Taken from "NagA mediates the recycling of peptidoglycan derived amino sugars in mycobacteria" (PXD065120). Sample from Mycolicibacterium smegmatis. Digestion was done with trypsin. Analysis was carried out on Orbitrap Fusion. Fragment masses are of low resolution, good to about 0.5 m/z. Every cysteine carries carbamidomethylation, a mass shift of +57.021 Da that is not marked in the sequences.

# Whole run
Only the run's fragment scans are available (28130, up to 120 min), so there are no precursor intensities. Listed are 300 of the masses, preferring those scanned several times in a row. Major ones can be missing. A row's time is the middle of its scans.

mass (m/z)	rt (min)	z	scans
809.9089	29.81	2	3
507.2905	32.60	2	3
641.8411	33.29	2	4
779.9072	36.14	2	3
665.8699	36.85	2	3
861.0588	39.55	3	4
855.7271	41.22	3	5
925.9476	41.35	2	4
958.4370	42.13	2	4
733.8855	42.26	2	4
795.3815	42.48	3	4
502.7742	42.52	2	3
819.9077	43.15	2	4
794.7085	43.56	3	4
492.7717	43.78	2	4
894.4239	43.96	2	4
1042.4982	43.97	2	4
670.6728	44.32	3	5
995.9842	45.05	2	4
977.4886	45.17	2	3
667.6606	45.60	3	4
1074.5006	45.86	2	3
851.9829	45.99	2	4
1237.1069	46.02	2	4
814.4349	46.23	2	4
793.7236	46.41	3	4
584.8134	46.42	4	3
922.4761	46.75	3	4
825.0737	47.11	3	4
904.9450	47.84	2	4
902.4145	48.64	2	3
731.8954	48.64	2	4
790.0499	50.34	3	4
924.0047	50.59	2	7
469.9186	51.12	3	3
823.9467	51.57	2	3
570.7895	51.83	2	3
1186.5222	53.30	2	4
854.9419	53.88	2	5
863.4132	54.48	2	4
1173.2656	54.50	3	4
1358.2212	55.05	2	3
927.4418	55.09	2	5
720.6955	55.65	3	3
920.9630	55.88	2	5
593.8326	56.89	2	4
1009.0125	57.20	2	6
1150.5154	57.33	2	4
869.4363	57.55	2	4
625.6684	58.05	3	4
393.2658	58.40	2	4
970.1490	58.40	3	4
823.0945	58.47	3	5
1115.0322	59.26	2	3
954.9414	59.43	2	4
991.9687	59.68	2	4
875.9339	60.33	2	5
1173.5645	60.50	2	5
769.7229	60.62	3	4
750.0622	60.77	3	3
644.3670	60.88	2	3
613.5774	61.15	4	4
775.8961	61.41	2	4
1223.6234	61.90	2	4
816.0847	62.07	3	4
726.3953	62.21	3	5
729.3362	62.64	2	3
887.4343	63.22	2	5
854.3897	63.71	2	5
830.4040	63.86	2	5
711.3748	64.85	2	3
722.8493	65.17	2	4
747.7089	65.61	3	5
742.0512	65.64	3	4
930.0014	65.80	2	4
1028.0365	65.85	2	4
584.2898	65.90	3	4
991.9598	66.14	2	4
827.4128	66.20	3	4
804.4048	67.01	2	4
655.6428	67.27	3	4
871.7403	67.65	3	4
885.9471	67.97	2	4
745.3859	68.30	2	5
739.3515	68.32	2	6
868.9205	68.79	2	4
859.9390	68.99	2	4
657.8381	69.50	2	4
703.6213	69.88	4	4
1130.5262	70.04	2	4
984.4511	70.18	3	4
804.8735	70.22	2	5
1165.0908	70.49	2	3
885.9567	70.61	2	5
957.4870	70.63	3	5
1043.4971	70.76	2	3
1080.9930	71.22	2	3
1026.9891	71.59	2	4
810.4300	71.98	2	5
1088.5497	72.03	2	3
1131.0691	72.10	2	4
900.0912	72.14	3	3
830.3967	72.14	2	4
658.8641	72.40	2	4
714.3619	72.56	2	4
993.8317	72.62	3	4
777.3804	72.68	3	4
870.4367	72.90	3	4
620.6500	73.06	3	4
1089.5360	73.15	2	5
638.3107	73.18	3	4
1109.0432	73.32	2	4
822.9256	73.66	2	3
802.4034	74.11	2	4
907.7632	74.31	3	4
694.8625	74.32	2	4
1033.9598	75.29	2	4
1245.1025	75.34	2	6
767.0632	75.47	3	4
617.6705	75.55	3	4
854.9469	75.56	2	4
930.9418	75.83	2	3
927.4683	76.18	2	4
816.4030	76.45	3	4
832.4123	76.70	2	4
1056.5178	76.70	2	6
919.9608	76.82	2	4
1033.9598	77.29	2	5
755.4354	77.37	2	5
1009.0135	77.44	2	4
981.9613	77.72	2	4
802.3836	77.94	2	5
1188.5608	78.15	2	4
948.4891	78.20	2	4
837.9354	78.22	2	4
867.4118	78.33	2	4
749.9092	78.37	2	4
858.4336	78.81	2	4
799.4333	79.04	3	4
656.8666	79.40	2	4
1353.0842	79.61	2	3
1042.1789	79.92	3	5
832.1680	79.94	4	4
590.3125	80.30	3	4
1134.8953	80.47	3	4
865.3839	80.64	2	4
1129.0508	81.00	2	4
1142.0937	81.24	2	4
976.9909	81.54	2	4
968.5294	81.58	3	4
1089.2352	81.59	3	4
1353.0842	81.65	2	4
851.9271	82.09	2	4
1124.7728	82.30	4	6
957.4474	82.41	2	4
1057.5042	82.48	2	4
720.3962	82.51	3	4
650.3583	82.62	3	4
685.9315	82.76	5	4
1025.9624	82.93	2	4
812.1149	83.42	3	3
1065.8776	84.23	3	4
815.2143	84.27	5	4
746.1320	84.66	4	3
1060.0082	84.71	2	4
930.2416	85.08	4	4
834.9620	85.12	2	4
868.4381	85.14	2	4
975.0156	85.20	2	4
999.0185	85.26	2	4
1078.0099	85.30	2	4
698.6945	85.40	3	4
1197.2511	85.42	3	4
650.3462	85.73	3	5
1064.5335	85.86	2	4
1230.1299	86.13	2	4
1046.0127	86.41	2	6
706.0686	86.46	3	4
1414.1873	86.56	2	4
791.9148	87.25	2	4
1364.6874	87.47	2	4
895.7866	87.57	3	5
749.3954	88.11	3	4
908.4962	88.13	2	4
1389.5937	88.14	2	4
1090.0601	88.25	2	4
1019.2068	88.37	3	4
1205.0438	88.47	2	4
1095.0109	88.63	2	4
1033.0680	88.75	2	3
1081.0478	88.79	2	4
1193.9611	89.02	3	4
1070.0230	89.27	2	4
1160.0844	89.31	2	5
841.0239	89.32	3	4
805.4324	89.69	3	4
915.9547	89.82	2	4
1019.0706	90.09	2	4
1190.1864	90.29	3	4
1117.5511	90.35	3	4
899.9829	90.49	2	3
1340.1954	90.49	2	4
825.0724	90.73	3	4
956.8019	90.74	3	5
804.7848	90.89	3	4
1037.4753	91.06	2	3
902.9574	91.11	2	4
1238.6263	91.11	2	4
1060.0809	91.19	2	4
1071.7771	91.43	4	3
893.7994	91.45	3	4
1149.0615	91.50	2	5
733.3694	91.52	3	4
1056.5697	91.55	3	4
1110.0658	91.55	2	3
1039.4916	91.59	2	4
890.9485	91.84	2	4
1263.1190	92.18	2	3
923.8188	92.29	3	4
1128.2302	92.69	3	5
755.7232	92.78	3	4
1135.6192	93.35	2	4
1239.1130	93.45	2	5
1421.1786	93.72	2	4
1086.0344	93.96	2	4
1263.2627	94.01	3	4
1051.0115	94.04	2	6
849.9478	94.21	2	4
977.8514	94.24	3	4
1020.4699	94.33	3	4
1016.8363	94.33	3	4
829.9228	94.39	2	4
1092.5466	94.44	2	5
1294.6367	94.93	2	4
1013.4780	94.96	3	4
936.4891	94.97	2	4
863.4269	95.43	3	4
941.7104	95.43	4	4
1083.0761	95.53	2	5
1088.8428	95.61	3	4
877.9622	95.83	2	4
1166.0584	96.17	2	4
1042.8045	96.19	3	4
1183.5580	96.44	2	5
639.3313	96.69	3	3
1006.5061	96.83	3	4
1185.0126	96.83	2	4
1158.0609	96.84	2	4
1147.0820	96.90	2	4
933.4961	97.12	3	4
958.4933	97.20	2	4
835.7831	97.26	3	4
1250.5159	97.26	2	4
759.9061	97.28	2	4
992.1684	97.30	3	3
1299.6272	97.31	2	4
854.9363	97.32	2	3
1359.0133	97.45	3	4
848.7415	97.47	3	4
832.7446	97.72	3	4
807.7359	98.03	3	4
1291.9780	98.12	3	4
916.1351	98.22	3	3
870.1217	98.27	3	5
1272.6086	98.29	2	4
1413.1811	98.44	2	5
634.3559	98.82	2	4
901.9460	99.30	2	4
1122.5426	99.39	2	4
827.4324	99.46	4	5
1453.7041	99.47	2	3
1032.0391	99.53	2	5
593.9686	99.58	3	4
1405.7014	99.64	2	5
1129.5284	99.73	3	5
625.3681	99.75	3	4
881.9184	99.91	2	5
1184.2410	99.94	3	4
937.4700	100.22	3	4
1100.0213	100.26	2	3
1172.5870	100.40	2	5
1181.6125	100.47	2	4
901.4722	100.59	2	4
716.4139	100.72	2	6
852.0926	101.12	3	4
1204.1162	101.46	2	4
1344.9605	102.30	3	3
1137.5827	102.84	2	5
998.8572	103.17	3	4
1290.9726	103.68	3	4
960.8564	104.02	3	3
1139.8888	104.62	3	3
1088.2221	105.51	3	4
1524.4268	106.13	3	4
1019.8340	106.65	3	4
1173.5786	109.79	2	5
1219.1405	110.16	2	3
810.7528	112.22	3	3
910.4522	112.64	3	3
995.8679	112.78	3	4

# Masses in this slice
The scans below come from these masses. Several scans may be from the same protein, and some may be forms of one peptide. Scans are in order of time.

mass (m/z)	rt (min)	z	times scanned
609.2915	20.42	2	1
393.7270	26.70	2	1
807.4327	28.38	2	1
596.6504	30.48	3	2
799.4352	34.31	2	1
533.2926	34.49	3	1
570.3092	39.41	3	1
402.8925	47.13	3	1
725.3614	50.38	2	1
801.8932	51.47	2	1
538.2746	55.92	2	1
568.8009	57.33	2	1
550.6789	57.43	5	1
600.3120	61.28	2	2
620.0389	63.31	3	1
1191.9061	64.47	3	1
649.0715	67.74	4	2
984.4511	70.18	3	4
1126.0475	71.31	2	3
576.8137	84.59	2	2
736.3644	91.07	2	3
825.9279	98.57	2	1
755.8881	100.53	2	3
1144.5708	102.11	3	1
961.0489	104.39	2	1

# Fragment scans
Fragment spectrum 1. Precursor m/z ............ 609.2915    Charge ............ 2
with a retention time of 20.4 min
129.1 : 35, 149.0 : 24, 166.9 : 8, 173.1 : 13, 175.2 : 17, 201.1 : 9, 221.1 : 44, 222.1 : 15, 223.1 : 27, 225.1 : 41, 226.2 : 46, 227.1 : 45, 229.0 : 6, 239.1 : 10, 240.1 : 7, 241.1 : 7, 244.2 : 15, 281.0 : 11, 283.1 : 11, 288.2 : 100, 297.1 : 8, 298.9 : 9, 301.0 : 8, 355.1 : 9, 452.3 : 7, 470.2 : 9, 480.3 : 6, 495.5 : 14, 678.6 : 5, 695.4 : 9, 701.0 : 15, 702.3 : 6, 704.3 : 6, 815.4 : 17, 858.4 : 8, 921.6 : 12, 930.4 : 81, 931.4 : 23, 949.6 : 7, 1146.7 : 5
Fragment ions: 288.2 y2, 930.4 b8, 931.4 b8 isotope, 175.2 y1, 815.4 b7, 495.5 y8(2+), 201.1 a2, 704.3 y6, 229.0 b2
Call: VEREGEDDLR (almost certain, 99%)
From: ATP synthase epsilon chain (atpC, A0R1Z9)

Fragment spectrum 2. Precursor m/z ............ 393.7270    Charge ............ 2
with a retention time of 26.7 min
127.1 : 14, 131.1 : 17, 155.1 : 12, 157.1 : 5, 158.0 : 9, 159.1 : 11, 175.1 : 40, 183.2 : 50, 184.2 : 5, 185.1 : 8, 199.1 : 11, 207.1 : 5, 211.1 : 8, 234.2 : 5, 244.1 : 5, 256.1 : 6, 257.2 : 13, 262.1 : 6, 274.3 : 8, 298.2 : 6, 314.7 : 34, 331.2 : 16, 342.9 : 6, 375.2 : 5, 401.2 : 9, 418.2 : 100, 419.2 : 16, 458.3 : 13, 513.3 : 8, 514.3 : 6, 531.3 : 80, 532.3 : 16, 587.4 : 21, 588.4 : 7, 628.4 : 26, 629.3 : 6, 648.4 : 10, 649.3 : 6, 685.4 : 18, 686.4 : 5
Fragment ions: 418.2 y4, 531.3 y5, 175.1 y1, 314.7 y6(2+), 628.4 y6, 685.4 y7, 131.1 a2, 419.2 y4 isotope, 532.3 y5 isotope, 331.2 y3, 257.2 y2-NH3 or y5-H2O(2+), 159.1 b2, 401.2 y4-NH3, 158.0 y1-NH3, 274.3 y2, 629.3 y6 isotope, 256.1 b3, 157.1 y1-H2O, 686.4 y7 isotope
Call: TGPLSGVR (almost certain, 99%)
From: Alpha-methylacyl-CoA racemase (far, I7G8P8)

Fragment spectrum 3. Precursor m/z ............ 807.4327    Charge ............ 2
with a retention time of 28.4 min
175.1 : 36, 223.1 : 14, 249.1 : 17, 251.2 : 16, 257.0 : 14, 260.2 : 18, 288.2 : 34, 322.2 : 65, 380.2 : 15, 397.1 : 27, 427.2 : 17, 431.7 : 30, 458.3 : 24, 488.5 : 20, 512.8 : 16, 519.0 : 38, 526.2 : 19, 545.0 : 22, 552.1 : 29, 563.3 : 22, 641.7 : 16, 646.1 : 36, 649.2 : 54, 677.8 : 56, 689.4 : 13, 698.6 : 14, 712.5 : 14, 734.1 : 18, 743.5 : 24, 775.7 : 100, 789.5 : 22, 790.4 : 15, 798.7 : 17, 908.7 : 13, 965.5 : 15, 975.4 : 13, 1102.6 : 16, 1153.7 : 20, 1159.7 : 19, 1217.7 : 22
Fragment ions: 677.8 b13(2+), 649.2 b6, 431.7 b9(2+), 552.1 y10(2+), 397.1 y3, 1217.7 b12, 545.0 b11(2+), 526.2 y4, 1159.7 y11, 260.2 y2, 798.7 parent-H2O(2+), 427.2 a4, 1102.6 y10, 380.2 y3-NH3, 965.5 y9, 908.7 y8, 975.4 b10
Call: GIM[Oxidation]HGHGGVLIEHLK (almost certain, 99%)
From: Acetoacetyl-CoA synthase (MSMEG_6024, A0R511)

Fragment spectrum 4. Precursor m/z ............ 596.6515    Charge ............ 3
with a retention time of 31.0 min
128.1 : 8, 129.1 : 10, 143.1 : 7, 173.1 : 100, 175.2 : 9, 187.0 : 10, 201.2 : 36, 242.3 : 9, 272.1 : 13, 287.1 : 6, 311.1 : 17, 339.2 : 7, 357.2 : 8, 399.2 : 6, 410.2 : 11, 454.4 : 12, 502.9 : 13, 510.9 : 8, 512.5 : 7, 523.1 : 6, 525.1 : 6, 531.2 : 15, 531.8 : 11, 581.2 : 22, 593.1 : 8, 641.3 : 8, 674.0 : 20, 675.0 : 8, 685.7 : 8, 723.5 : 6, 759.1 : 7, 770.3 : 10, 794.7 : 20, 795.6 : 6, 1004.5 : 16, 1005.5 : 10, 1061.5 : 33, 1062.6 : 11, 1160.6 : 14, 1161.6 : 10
Fragment ions: 173.1 a2, 201.2 b2, 1061.5 y9, 581.2 y10(2+), 674.0 y12(2+), 794.7 y15(2+), 1004.5 y8, 531.2 y9(2+), 1160.6 y10, 272.1 b3, 502.9 y8(2+), 454.4 y7(2+), 1062.6 y9 isotope, 1161.6 y10 isotope, 1005.5 y8 isotope, 770.3 y6, 175.2 y1, 641.3 y5, 759.1 y14(2+), 723.5 y13(2+), 399.2 y3
Call: TVAAVSVVGPHEEIHSR (almost certain, 99%)
From: Transcriptional regulator, IclR family protein (MSMEG_3396, A0QXR4)

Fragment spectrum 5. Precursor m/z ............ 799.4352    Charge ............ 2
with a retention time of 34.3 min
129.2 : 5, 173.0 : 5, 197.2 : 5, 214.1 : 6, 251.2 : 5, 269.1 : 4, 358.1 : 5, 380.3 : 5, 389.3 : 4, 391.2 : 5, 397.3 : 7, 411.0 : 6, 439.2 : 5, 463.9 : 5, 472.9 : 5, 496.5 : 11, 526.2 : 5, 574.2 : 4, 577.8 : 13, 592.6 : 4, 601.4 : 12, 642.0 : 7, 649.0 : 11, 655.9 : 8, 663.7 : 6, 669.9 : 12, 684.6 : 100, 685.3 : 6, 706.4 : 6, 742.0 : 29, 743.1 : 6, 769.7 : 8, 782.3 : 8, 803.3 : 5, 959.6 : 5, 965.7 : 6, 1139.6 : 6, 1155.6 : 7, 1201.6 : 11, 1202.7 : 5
Compared with scan 3, this peptide measures about 15.99 Da lighter. The peaks in common include scan 3's y3, y4 and y9. Shifted by that mass, divided by the ion's charge: scan 3's b10 to 959.6, b12 to 1201.6, b13(2+) to 669.9.
Fragment ions: 601.4 b12(2+), 669.9 b13(2+), 649.0 y12(2+), 1201.6 b12, 496.5 b5, 397.3 y3, 965.7 y9, 439.2 b4, 526.2 y4, 959.6 b10, 1202.7 b12 isotope, 380.3 y3-NH3, 129.2 y1-H2O
Call: GIMHGHGGVLIEHLK (almost certain, 99%)
From: Acetoacetyl-CoA synthase (MSMEG_6024, A0R511)

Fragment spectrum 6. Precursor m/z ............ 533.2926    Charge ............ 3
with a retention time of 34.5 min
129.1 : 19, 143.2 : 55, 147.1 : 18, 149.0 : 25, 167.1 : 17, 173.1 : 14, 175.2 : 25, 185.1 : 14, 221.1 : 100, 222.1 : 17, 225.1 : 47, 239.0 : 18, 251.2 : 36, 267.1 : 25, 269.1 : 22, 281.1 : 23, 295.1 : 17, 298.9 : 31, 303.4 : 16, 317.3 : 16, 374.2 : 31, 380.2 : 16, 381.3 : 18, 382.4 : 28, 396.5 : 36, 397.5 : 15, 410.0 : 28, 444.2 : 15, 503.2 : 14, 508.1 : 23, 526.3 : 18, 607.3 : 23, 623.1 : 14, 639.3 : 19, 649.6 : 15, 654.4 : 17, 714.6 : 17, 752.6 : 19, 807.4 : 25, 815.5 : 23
Fragment ions: 143.2 a2, 374.2 b8(2+), 129.1 y1-H2O, 639.3 y5, 752.6 y6, 147.1 y1, 526.3 y4, 714.6 y13(2+), 380.2 y3-NH3, 317.3 b6(2+)
Call: GIMHGHGGVLIEHLK (almost certain, 99%)
From: Acetoacetyl-CoA synthase (MSMEG_6024, A0R511)

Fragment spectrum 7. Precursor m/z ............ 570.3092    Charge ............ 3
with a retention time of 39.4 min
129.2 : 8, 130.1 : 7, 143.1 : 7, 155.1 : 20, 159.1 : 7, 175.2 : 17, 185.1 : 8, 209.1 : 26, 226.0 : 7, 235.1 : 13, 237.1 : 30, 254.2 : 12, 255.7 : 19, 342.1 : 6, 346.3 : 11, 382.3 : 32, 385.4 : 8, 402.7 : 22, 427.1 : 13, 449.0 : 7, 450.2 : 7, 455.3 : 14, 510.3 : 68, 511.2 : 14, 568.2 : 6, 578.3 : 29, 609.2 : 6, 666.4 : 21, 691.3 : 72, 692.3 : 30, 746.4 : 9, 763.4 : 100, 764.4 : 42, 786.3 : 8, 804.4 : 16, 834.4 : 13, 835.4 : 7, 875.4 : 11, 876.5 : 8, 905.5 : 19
Fragment ions: 763.4 y7, 691.3 b6, 510.3 y4, 764.4 y7 isotope, 382.3 y7(2+), 692.3 b6 isotope, 237.1 b2, 578.3 b5, 209.1 a2, 402.7 b7(2+), 666.4 y6, 905.5 y9, 255.7 y4(2+), 175.2 y1, 804.4 b7, 511.2 y4 isotope, 834.4 y8, 875.4 b8, 346.3 b6(2+), 746.4 y7-NH3, 835.4 y8 isotope, 609.2 y5
Call: HVPDEIIAAPGVPHTR (almost certain, 99%)
From: Acetoacetyl-CoA synthase (MSMEG_6024, A0R511)

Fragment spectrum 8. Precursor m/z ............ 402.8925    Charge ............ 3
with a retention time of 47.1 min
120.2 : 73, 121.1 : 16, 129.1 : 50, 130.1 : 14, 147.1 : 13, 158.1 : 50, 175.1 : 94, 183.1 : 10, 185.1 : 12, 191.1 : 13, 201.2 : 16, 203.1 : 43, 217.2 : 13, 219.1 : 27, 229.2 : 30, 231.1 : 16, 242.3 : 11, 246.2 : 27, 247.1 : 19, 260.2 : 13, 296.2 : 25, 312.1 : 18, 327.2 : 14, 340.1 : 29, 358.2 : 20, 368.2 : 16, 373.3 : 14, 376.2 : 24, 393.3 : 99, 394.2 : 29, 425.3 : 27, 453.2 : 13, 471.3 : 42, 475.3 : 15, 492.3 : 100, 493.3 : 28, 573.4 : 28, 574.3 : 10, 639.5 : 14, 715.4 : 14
Fragment ions: 492.3 y4, 393.3 y3, 175.1 y1, 120.2 immonium F, 471.3 b5, 229.2 y2-NH3, 394.2 y3 isotope, 493.3 y4 isotope, 246.2 y2, 376.2 y3-NH3, 358.2 b7(2+), 475.3 y4-NH3, 639.5 y5, 715.4 b7, 242.3 b2
Call: LKGGDPFVFAR (almost certain, 99%)
From: Multifunctional enzyme siroheme synthase Cysg (cysG, I7G8X9)

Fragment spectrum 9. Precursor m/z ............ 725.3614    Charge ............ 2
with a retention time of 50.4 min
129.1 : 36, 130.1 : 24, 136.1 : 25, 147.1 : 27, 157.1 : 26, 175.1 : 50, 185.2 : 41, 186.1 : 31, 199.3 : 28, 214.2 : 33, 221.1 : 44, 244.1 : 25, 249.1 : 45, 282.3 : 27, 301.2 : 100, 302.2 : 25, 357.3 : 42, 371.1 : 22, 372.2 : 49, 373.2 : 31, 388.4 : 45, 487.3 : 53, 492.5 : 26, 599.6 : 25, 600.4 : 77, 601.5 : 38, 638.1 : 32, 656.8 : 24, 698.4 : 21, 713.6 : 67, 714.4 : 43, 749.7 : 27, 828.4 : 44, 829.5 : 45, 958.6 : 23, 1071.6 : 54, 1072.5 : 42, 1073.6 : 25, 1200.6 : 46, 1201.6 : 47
Fragment ions: 600.4 y5, 713.6 y6, 1071.6 y9, 487.3 y4, 175.1 y1, 1200.6 y10, 249.1 b2, 388.4 y3, 221.1 a2, 828.4 y7, 357.3 y6(2+), 1072.5 y9 isotope, 601.5 y5 isotope, 157.1 y1-H2O, 371.1 y3-NH3
Call: M[Oxidation]TENEDILVNVR picked at isotope +1 (highly likely, 90%)
From: 3-hydroxyisobutyryl-CoA hydrolase (echA9, I7GDU3)

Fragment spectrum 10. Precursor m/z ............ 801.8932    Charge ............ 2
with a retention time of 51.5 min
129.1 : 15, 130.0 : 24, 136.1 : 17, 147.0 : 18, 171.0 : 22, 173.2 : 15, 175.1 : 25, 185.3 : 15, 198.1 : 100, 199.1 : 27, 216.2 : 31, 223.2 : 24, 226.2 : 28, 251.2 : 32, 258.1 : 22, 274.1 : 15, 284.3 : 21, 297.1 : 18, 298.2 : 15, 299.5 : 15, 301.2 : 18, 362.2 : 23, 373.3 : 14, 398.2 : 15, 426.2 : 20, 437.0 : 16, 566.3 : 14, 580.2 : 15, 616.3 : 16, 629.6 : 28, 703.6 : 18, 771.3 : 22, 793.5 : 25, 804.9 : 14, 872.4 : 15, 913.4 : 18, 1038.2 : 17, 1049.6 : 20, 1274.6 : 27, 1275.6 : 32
Fragment ions: 198.1 b3-H2O, 216.2 b3, 1274.6 y11, 362.2 y3, 258.1 y2-NH3, 426.2 b5, 1049.6 y9, 301.2 a4, 147.0 y1, 398.2 a5, 129.1 y1-H2O
Call: GSALPQAECLVDSQK (highly likely, 90%)
From: PASTA domain-containing protein (MSMEG_3674, A0QYI9)

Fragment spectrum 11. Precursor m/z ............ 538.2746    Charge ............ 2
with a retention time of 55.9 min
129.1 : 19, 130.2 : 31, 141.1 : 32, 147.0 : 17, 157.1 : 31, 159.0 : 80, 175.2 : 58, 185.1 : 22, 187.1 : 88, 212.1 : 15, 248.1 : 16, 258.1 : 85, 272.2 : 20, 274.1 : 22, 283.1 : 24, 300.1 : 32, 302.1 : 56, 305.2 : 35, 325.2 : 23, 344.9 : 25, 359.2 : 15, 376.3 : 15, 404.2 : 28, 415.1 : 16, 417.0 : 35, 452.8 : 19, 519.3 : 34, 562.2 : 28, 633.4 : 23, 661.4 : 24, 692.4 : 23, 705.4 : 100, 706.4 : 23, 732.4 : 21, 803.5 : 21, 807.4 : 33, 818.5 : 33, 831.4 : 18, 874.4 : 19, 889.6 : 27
Fragment ions: 705.4 y6, 187.1 b2, 258.1 b3, 305.2 y3, 519.3 y5, 818.5 y7, 404.2 y4, 889.6 y8, 706.4 y6 isotope, 129.1 y1-H2O, 147.0 y1
Call: ADALWDVSAK (almost certain, 99%)
From: Acetoacetyl-CoA synthase (MSMEG_6024, A0R511)

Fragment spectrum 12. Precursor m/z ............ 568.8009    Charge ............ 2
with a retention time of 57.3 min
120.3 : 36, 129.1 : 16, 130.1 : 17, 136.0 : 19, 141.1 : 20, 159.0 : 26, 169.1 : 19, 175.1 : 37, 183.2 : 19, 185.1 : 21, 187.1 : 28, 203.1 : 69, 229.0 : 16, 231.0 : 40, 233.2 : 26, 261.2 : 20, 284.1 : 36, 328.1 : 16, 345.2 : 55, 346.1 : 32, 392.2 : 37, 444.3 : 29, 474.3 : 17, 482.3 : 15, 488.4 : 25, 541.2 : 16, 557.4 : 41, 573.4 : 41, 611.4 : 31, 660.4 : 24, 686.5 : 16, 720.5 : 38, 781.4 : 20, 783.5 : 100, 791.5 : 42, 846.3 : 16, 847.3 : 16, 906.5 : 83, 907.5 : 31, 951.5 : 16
Fragment ions: 906.5 y8, 203.1 a2, 345.2 y3, 791.5 y7, 557.4 y5, 231.0 b2, 720.5 y6, 175.1 y1, 907.5 y8 isotope, 444.3 y4, 136.0 immonium Y, 328.1 b3-H2O
Call: TEDAYLVGLR (almost certain, 99%)
From: Multifunctional enzyme siroheme synthase Cysg (cysG, I7G8X9)

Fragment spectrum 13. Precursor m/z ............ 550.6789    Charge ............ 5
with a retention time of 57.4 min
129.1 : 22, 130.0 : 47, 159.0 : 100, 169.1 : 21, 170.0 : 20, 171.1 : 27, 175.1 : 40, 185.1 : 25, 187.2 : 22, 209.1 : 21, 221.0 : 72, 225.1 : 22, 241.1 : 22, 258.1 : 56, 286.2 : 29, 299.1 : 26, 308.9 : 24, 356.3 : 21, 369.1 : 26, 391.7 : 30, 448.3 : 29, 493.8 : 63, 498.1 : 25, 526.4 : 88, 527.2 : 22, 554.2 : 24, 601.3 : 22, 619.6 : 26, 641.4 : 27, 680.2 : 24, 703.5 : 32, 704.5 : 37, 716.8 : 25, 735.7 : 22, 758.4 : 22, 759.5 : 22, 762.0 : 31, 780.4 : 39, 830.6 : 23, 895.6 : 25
Fragment ions: 159.0 a2, 526.4 y10(2+), 175.1 y1, 704.5 y14(2+), 703.5 y20(3+), 762.0 y15(2+), 391.7 y7(2+), 448.3 y8(2+), 619.6 y12(2+), 895.6 y8, 554.2 y16(3+), 830.6 y16(2+), 187.2 b2, 356.3 y6(2+), 169.1 b2-H2O
Call: EGSAVTPATFEHDGLSVGVLAGGEHRR (almost certain, 98%)
From: Multifunctional enzyme siroheme synthase Cysg (cysG, I7G8X9)

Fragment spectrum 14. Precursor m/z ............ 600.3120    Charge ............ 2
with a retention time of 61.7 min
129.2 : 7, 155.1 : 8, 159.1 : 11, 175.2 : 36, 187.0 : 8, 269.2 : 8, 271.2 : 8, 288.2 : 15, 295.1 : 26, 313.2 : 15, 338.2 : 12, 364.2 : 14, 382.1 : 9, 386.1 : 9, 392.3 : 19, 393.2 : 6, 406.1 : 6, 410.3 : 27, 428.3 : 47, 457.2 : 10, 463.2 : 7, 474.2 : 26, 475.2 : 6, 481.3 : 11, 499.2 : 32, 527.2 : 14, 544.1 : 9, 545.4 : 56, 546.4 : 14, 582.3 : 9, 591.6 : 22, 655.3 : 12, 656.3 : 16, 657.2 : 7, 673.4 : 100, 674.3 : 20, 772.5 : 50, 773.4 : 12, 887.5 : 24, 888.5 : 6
Fragment ions: 545.4 y5, 175.2 y1, 474.2 y4, 591.6 parent-H2O(2+), 546.4 y5 isotope, 527.2 y5-H2O, 655.3 b6, 159.1 a2, 457.2 y4-NH3, 187.0 b2, 475.2 y4 isotope
Call: ADALFHALADR (highly likely, 90%)
From: Transcriptional regulator (MSMEG_6762, A0R732)

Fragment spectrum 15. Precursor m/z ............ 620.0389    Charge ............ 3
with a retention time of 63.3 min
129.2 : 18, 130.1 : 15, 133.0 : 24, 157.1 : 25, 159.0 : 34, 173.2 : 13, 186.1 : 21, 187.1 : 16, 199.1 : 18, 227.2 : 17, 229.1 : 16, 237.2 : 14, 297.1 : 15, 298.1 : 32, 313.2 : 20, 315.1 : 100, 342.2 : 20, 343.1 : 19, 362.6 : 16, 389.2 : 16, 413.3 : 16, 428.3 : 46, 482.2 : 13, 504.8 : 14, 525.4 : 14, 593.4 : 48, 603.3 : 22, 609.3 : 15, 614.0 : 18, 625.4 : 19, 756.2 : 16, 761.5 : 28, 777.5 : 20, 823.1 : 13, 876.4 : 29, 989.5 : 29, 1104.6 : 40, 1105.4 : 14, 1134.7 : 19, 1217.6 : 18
Fragment ions: 593.4 b5, 157.1 y1-H2O, 777.5 b7, 313.2 y5(2+), 625.4 y5, 1134.7 b11, 614.0 parent-H2O(3+), 129.2 a1, 389.2 y3, 297.1 b5(2+)
Call: RLPLLLANGADVHVITR (highly likely, 90%)
From: Multifunctional enzyme siroheme synthase Cysg (cysG, I7G8X9)

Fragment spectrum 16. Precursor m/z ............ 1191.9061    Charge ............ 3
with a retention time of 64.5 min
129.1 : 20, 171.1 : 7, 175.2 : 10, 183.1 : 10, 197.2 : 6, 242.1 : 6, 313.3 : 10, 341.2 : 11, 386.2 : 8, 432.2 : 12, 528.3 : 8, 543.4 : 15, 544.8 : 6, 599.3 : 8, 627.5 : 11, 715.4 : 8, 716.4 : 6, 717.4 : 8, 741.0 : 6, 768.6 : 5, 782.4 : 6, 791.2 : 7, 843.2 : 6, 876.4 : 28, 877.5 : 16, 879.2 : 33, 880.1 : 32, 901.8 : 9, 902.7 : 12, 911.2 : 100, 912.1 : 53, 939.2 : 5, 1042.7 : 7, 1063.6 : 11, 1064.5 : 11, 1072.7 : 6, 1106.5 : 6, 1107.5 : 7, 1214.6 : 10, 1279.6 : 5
Fragment ions: nothing assigned
Call: unknown

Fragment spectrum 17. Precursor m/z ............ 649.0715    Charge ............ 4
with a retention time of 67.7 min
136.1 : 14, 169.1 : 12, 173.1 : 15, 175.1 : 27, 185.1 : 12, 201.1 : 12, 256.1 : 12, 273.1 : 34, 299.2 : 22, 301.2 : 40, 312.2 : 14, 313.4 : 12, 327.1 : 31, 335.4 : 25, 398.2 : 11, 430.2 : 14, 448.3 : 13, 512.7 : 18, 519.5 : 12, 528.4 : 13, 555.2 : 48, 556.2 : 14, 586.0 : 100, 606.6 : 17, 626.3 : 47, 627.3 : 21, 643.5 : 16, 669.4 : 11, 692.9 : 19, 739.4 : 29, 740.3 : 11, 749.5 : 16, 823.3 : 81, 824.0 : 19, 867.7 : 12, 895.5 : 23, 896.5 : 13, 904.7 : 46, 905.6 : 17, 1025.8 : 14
Against scan 13, the neutral mass is about 156.10 Da lighter. Recurring here: that scan's y1. Shifted by that mass, divided by the ion's charge: that scan's y8 to 739.4 (y7 here), y10(2+) to 448.3 (y9(2+) here).
Fragment ions: 555.2 y5, 626.3 y6, 273.1 b6(2+), 327.1 b4-H2O, 739.4 y7, 175.1 y1, 895.5 y9, 627.3 y6 isotope, 173.1 b4(2+), 312.2 y2, 556.2 y5 isotope, 896.5 y9 isotope, 448.3 y9(2+), 169.1 b2-H2O, 256.1 b3-H2O, 740.3 y7 isotope
Call: EGSAVTPATFEHDGLSVGVLAGGEHR (highly likely, 90%)
From: Multifunctional enzyme siroheme synthase Cysg (cysG, I7G8X9)

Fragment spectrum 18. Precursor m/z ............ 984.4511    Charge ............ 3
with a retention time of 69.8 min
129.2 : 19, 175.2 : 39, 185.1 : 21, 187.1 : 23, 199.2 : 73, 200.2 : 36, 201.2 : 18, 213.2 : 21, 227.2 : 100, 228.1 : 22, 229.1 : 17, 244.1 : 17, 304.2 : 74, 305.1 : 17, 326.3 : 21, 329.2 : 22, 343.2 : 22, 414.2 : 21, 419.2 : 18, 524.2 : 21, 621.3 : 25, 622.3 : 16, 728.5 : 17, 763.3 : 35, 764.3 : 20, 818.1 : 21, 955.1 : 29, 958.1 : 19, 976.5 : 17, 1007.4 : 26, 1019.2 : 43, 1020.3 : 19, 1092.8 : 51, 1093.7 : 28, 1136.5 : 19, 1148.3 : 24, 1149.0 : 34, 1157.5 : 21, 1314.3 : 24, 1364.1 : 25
Fragment ions: 227.2 b2, 304.2 y2, 199.2 a2, 1092.8 y20(2+), 1019.2 y19(2+), 175.2 y1, 763.3 y7, 1007.4 y9, 621.3 y5, 326.3 b3, 764.3 y7 isotope, 419.2 y3
Call: ILVENAQFESEIDADAAKEDAASDDER (highly likely, 90%)
From: ATP synthase epsilon chain (atpC, A0R1Z9)

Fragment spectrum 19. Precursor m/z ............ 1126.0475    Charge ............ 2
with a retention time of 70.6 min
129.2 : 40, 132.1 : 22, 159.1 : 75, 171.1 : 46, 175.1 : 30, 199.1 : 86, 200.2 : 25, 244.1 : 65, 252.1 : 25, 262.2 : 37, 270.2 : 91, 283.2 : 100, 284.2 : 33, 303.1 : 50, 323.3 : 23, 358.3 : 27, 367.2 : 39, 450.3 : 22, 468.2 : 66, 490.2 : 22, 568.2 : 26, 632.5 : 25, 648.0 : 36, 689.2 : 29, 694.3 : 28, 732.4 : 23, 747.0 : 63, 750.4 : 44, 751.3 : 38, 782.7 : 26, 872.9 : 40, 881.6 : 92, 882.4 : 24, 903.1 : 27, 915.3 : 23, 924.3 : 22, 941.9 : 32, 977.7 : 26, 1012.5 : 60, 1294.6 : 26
Fragment ions: 881.6 b18(2+), 270.2 b3, 199.1 b2, 159.1 immonium W, 468.2 b5, 171.1 a2, 750.4 b8, 367.2 b4, 252.1 b3-H2O, 732.4 b8-H2O, 450.3 b5-H2O, 490.2 y4
Call: TPAPTPGKPPQGSTSIEDIGWD (highly likely, 90%)
From: Alpha-methylacyl-CoA racemase (far, I7G8P8)

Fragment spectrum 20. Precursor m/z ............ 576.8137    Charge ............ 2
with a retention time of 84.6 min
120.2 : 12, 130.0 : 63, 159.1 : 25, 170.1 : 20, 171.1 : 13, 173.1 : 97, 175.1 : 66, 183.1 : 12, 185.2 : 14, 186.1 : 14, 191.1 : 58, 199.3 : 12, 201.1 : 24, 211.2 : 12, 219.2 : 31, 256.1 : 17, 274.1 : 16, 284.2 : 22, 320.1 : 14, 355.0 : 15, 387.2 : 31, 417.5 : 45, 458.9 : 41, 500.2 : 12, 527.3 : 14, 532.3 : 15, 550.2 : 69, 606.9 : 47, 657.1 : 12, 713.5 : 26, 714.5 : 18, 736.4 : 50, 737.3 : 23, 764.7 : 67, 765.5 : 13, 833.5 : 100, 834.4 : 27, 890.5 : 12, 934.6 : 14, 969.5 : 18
Fragment ions: 833.5 y6, 550.2 y4, 175.1 y1, 191.1 a2, 736.4 y5, 417.5 y6(2+), 387.2 y3, 219.2 b2, 834.4 y6 isotope, 159.1 immonium W, 201.1 b2-H2O, 737.3 y5 isotope, 256.1 y2-H2O, 274.1 y2, 532.3 y4-H2O or y8-H2O(2+), 934.6 y7, 320.1 b3
Call: AFTPWYLVR (almost certain, 99%)
From: Hexapeptide transferase family protein (MSMEI_1024, I7FB24)

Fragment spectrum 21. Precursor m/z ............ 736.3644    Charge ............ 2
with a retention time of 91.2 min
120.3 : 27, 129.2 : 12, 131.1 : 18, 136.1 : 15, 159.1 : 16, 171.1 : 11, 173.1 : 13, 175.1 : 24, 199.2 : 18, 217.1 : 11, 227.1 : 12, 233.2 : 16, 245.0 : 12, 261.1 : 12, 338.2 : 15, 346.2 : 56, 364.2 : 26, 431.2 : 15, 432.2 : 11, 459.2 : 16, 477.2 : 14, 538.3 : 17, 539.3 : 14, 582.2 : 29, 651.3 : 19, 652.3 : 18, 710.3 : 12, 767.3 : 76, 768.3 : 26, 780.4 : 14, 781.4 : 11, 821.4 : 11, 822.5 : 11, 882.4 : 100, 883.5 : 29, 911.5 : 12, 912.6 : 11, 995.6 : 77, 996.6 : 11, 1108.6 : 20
Fragment ions: 882.4 y8, 995.6 y9, 767.3 y7, 346.2 b3-H2O, 883.5 y8 isotope, 582.2 y4, 364.2 b3, 768.3 y7 isotope, 175.1 y1, 1108.6 y10, 199.2 b2-H2O, 459.2 b4-H2O, 136.1 immonium Y, 338.2 y2, 477.2 b4, 710.3 y6, 217.1 b2, 996.6 y9 isotope
Call: ESFLLDGGAPFYR (almost certain, 99%)
From: Alpha-methylacyl-CoA racemase (far, I7G8P8)

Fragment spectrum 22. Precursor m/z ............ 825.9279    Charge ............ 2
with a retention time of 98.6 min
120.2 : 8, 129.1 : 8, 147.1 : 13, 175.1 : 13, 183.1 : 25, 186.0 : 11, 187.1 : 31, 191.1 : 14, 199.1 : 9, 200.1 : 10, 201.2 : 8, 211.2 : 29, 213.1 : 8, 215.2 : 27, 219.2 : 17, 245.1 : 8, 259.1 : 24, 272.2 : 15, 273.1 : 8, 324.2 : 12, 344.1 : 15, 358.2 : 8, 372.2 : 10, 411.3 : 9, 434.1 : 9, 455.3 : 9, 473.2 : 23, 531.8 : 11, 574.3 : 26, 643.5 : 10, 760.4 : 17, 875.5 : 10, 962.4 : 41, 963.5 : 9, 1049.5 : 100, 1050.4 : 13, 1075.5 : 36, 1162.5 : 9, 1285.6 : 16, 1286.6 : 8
Fragment ions: 1049.5 a10, 962.4 y10, 1075.5 y11, 574.3 y6, 219.2 b2, 760.4 y8, 1285.6 y13, 191.1 a2, 175.1 y1, 643.5 y13(2+), 875.5 y9, 963.5 y10 isotope, 1286.6 y13 isotope
Call: FAFPLLSDADGTVAAR (almost certain, 99%)
From: thioredoxin-dependent peroxiredoxin (MSMEG_3216, A0QX92)

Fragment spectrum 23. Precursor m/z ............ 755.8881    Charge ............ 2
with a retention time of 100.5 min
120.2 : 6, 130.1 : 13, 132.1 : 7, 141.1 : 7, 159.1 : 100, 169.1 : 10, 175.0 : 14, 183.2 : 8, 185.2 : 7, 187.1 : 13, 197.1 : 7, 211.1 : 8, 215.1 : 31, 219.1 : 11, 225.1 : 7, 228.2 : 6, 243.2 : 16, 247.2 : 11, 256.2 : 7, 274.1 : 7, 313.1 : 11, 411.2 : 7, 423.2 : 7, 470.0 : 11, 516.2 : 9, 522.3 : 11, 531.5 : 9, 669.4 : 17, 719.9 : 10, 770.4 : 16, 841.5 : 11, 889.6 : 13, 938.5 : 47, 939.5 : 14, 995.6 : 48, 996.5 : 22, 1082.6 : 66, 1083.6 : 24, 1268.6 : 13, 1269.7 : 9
Fragment ions: 159.1 immonium W, 1082.6 y10, 995.6 y9, 938.5 y8, 215.1 a2, 1083.6 y10 isotope, 996.5 y9 isotope, 669.4 y5, 243.2 b2, 770.4 y6, 939.5 y8 isotope, 175.0 y1, 1268.6 y11, 841.5 y7, 522.3 y4, 470.0 y8(2+), 1269.7 y11 isotope, 516.2 b4, 225.1 b2-H2O, 411.2 b3-H2O, 423.2 y3, 120.2 immonium F
Call: ELWSGPATFVFTR (almost certain, 99%)
From: ATP synthase epsilon chain (atpC, A0R1Z9)

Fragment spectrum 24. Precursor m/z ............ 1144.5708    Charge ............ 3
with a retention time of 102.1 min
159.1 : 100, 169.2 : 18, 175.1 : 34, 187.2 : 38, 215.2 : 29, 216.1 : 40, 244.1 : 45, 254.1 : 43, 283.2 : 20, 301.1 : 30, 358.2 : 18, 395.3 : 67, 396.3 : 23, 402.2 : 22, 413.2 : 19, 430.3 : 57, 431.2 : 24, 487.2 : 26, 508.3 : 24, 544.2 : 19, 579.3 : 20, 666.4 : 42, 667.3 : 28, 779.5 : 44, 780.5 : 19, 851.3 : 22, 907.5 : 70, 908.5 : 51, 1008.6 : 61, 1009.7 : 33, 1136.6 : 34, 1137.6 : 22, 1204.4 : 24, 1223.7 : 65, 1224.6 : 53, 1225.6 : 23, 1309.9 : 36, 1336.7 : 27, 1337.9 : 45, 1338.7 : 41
Fragment ions: 159.1 immonium W, 907.5 y9, 395.3 y3, 1223.7 y12, 1008.6 y10, 430.3 a4, 908.5 y9 isotope, 244.1 a3, 1337.9 y26(2+), 779.5 y7, 666.4 y6, 187.2 a2, 175.1 y1, 1136.6 y11, 1009.7 y10 isotope, 215.2 b2, 1336.7 y13, 487.2 a5, 1204.4 y23(2+), 508.3 y4, 396.3 y3 isotope, 1137.6 y11 isotope, 579.3 y5, 780.5 y7 isotope
Call: ITGWGQDGPLAQTAGHDINYLSQTGALSAIGYR (almost certain, 99%)
From: Alpha-methylacyl-CoA racemase (far, I7G8P8)

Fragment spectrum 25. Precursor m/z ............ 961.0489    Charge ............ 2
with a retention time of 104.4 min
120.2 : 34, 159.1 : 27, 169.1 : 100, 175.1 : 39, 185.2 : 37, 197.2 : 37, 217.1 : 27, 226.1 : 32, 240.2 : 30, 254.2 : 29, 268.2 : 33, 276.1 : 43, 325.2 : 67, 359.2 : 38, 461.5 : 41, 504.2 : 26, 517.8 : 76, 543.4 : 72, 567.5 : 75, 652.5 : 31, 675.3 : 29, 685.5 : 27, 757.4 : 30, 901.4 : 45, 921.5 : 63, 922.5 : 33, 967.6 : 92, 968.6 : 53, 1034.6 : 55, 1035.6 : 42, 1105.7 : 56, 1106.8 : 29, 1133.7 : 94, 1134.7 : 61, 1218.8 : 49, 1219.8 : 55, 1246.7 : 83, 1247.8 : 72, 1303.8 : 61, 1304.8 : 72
Fragment ions: 1133.7 b11, 1246.7 b12, 517.8 b10(2+), 567.5 b11(2+), 543.4 b5, 1247.8 b12 isotope, 921.5 b9, 1303.8 b13, 1134.7 b11 isotope, 1034.6 b10, 276.1 y3-H2O, 1035.6 b10 isotope, 359.2 a4, 120.2 immonium F, 922.5 b9 isotope, 652.5 b13(2+), 675.3 y8, 217.1 b2, 504.2 y6-NH3
Call: SEGIRPPAIIVIGPVAGFAG (highly likely, 90%)
From: Multifunctional enzyme siroheme synthase Cysg (cysG, I7G8X9)

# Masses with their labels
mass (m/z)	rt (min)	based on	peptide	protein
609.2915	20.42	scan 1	VEREGEDDLR	atpC
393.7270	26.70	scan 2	TGPLSGVR	far
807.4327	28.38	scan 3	GIM[Oxidation]HGHGGVLIEHLK	Acetoacetyl-CoA synthase (A0R511)
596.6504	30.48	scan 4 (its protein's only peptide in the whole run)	TVAAVSVVGPHEEIHSR	Transcriptional regulator, IclR family protein (A0QXR4) (rests on one peptide)
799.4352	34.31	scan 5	GIMHGHGGVLIEHLK	Acetoacetyl-CoA synthase (A0R511)
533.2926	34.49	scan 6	GIMHGHGGVLIEHLK	Acetoacetyl-CoA synthase (A0R511)
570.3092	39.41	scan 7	HVPDEIIAAPGVPHTR	Acetoacetyl-CoA synthase (A0R511)
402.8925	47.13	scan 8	LKGGDPFVFAR	cysG
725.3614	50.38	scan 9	M[Oxidation]TENEDILVNVR picked at isotope +1	echA9
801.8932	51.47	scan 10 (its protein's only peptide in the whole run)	GSALPQAECLVDSQK	PASTA domain-containing protein (A0QYI9) (rests on one peptide)
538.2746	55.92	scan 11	ADALWDVSAK	Acetoacetyl-CoA synthase (A0R511)
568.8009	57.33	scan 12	TEDAYLVGLR	cysG
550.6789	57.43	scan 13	EGSAVTPATFEHDGLSVGVLAGGEHRR	cysG
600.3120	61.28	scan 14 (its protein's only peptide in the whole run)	ADALFHALADR	Transcriptional regulator (A0R732) (rests on one peptide)
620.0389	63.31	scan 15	RLPLLLANGADVHVITR	cysG
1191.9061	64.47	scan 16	unlabelled	-
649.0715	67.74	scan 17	EGSAVTPATFEHDGLSVGVLAGGEHR	cysG
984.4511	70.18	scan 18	ILVENAQFESEIDADAAKEDAASDDER	atpC
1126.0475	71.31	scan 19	TPAPTPGKPPQGSTSIEDIGWD	far
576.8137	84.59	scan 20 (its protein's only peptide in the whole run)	AFTPWYLVR	Hexapeptide transferase family protein (I7FB24) (rests on one peptide)
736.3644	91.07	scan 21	ESFLLDGGAPFYR	far
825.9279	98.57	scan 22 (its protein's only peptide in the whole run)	FAFPLLSDADGTVAAR	thioredoxin-dependent peroxiredoxin (A0QX92) (rests on one peptide)
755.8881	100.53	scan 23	ELWSGPATFVFTR	atpC
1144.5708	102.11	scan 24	ITGWGQDGPLAQTAGHDINYLSQTGALSAIGYR	far
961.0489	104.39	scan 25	SEGIRPPAIIVIGPVAGFAG	cysG

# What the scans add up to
- Scans 1, 18 and 23: 3 peptides of ATP synthase epsilon chain (atpC, A0R1Z9). These scans cover residues 14-26, 53-62 and 79-105 of its 121 residues.
- Scans 2, 19, 21 and 24: 4 peptides of Alpha-methylacyl-CoA racemase (far, I7G8P8). These scans cover residues 4-11, 113-145, 215-227 and 339-360 of its 360 residues.
- Scans 3, 5, 6, 7 and 11: 3 peptides of Acetoacetyl-CoA synthase (MSMEG_6024, A0R511). These scans cover residues 272-286, 336-345 and 587-602 of its 644 residues.
- Scans 8, 12, 13, 15, 17 and 25: 6 peptides of Multifunctional enzyme siroheme synthase Cysg (cysG, I7G8X9). These scans cover residues 2-11, 29-45, 111-137, 247-257 and 383-402 of its 402 residues.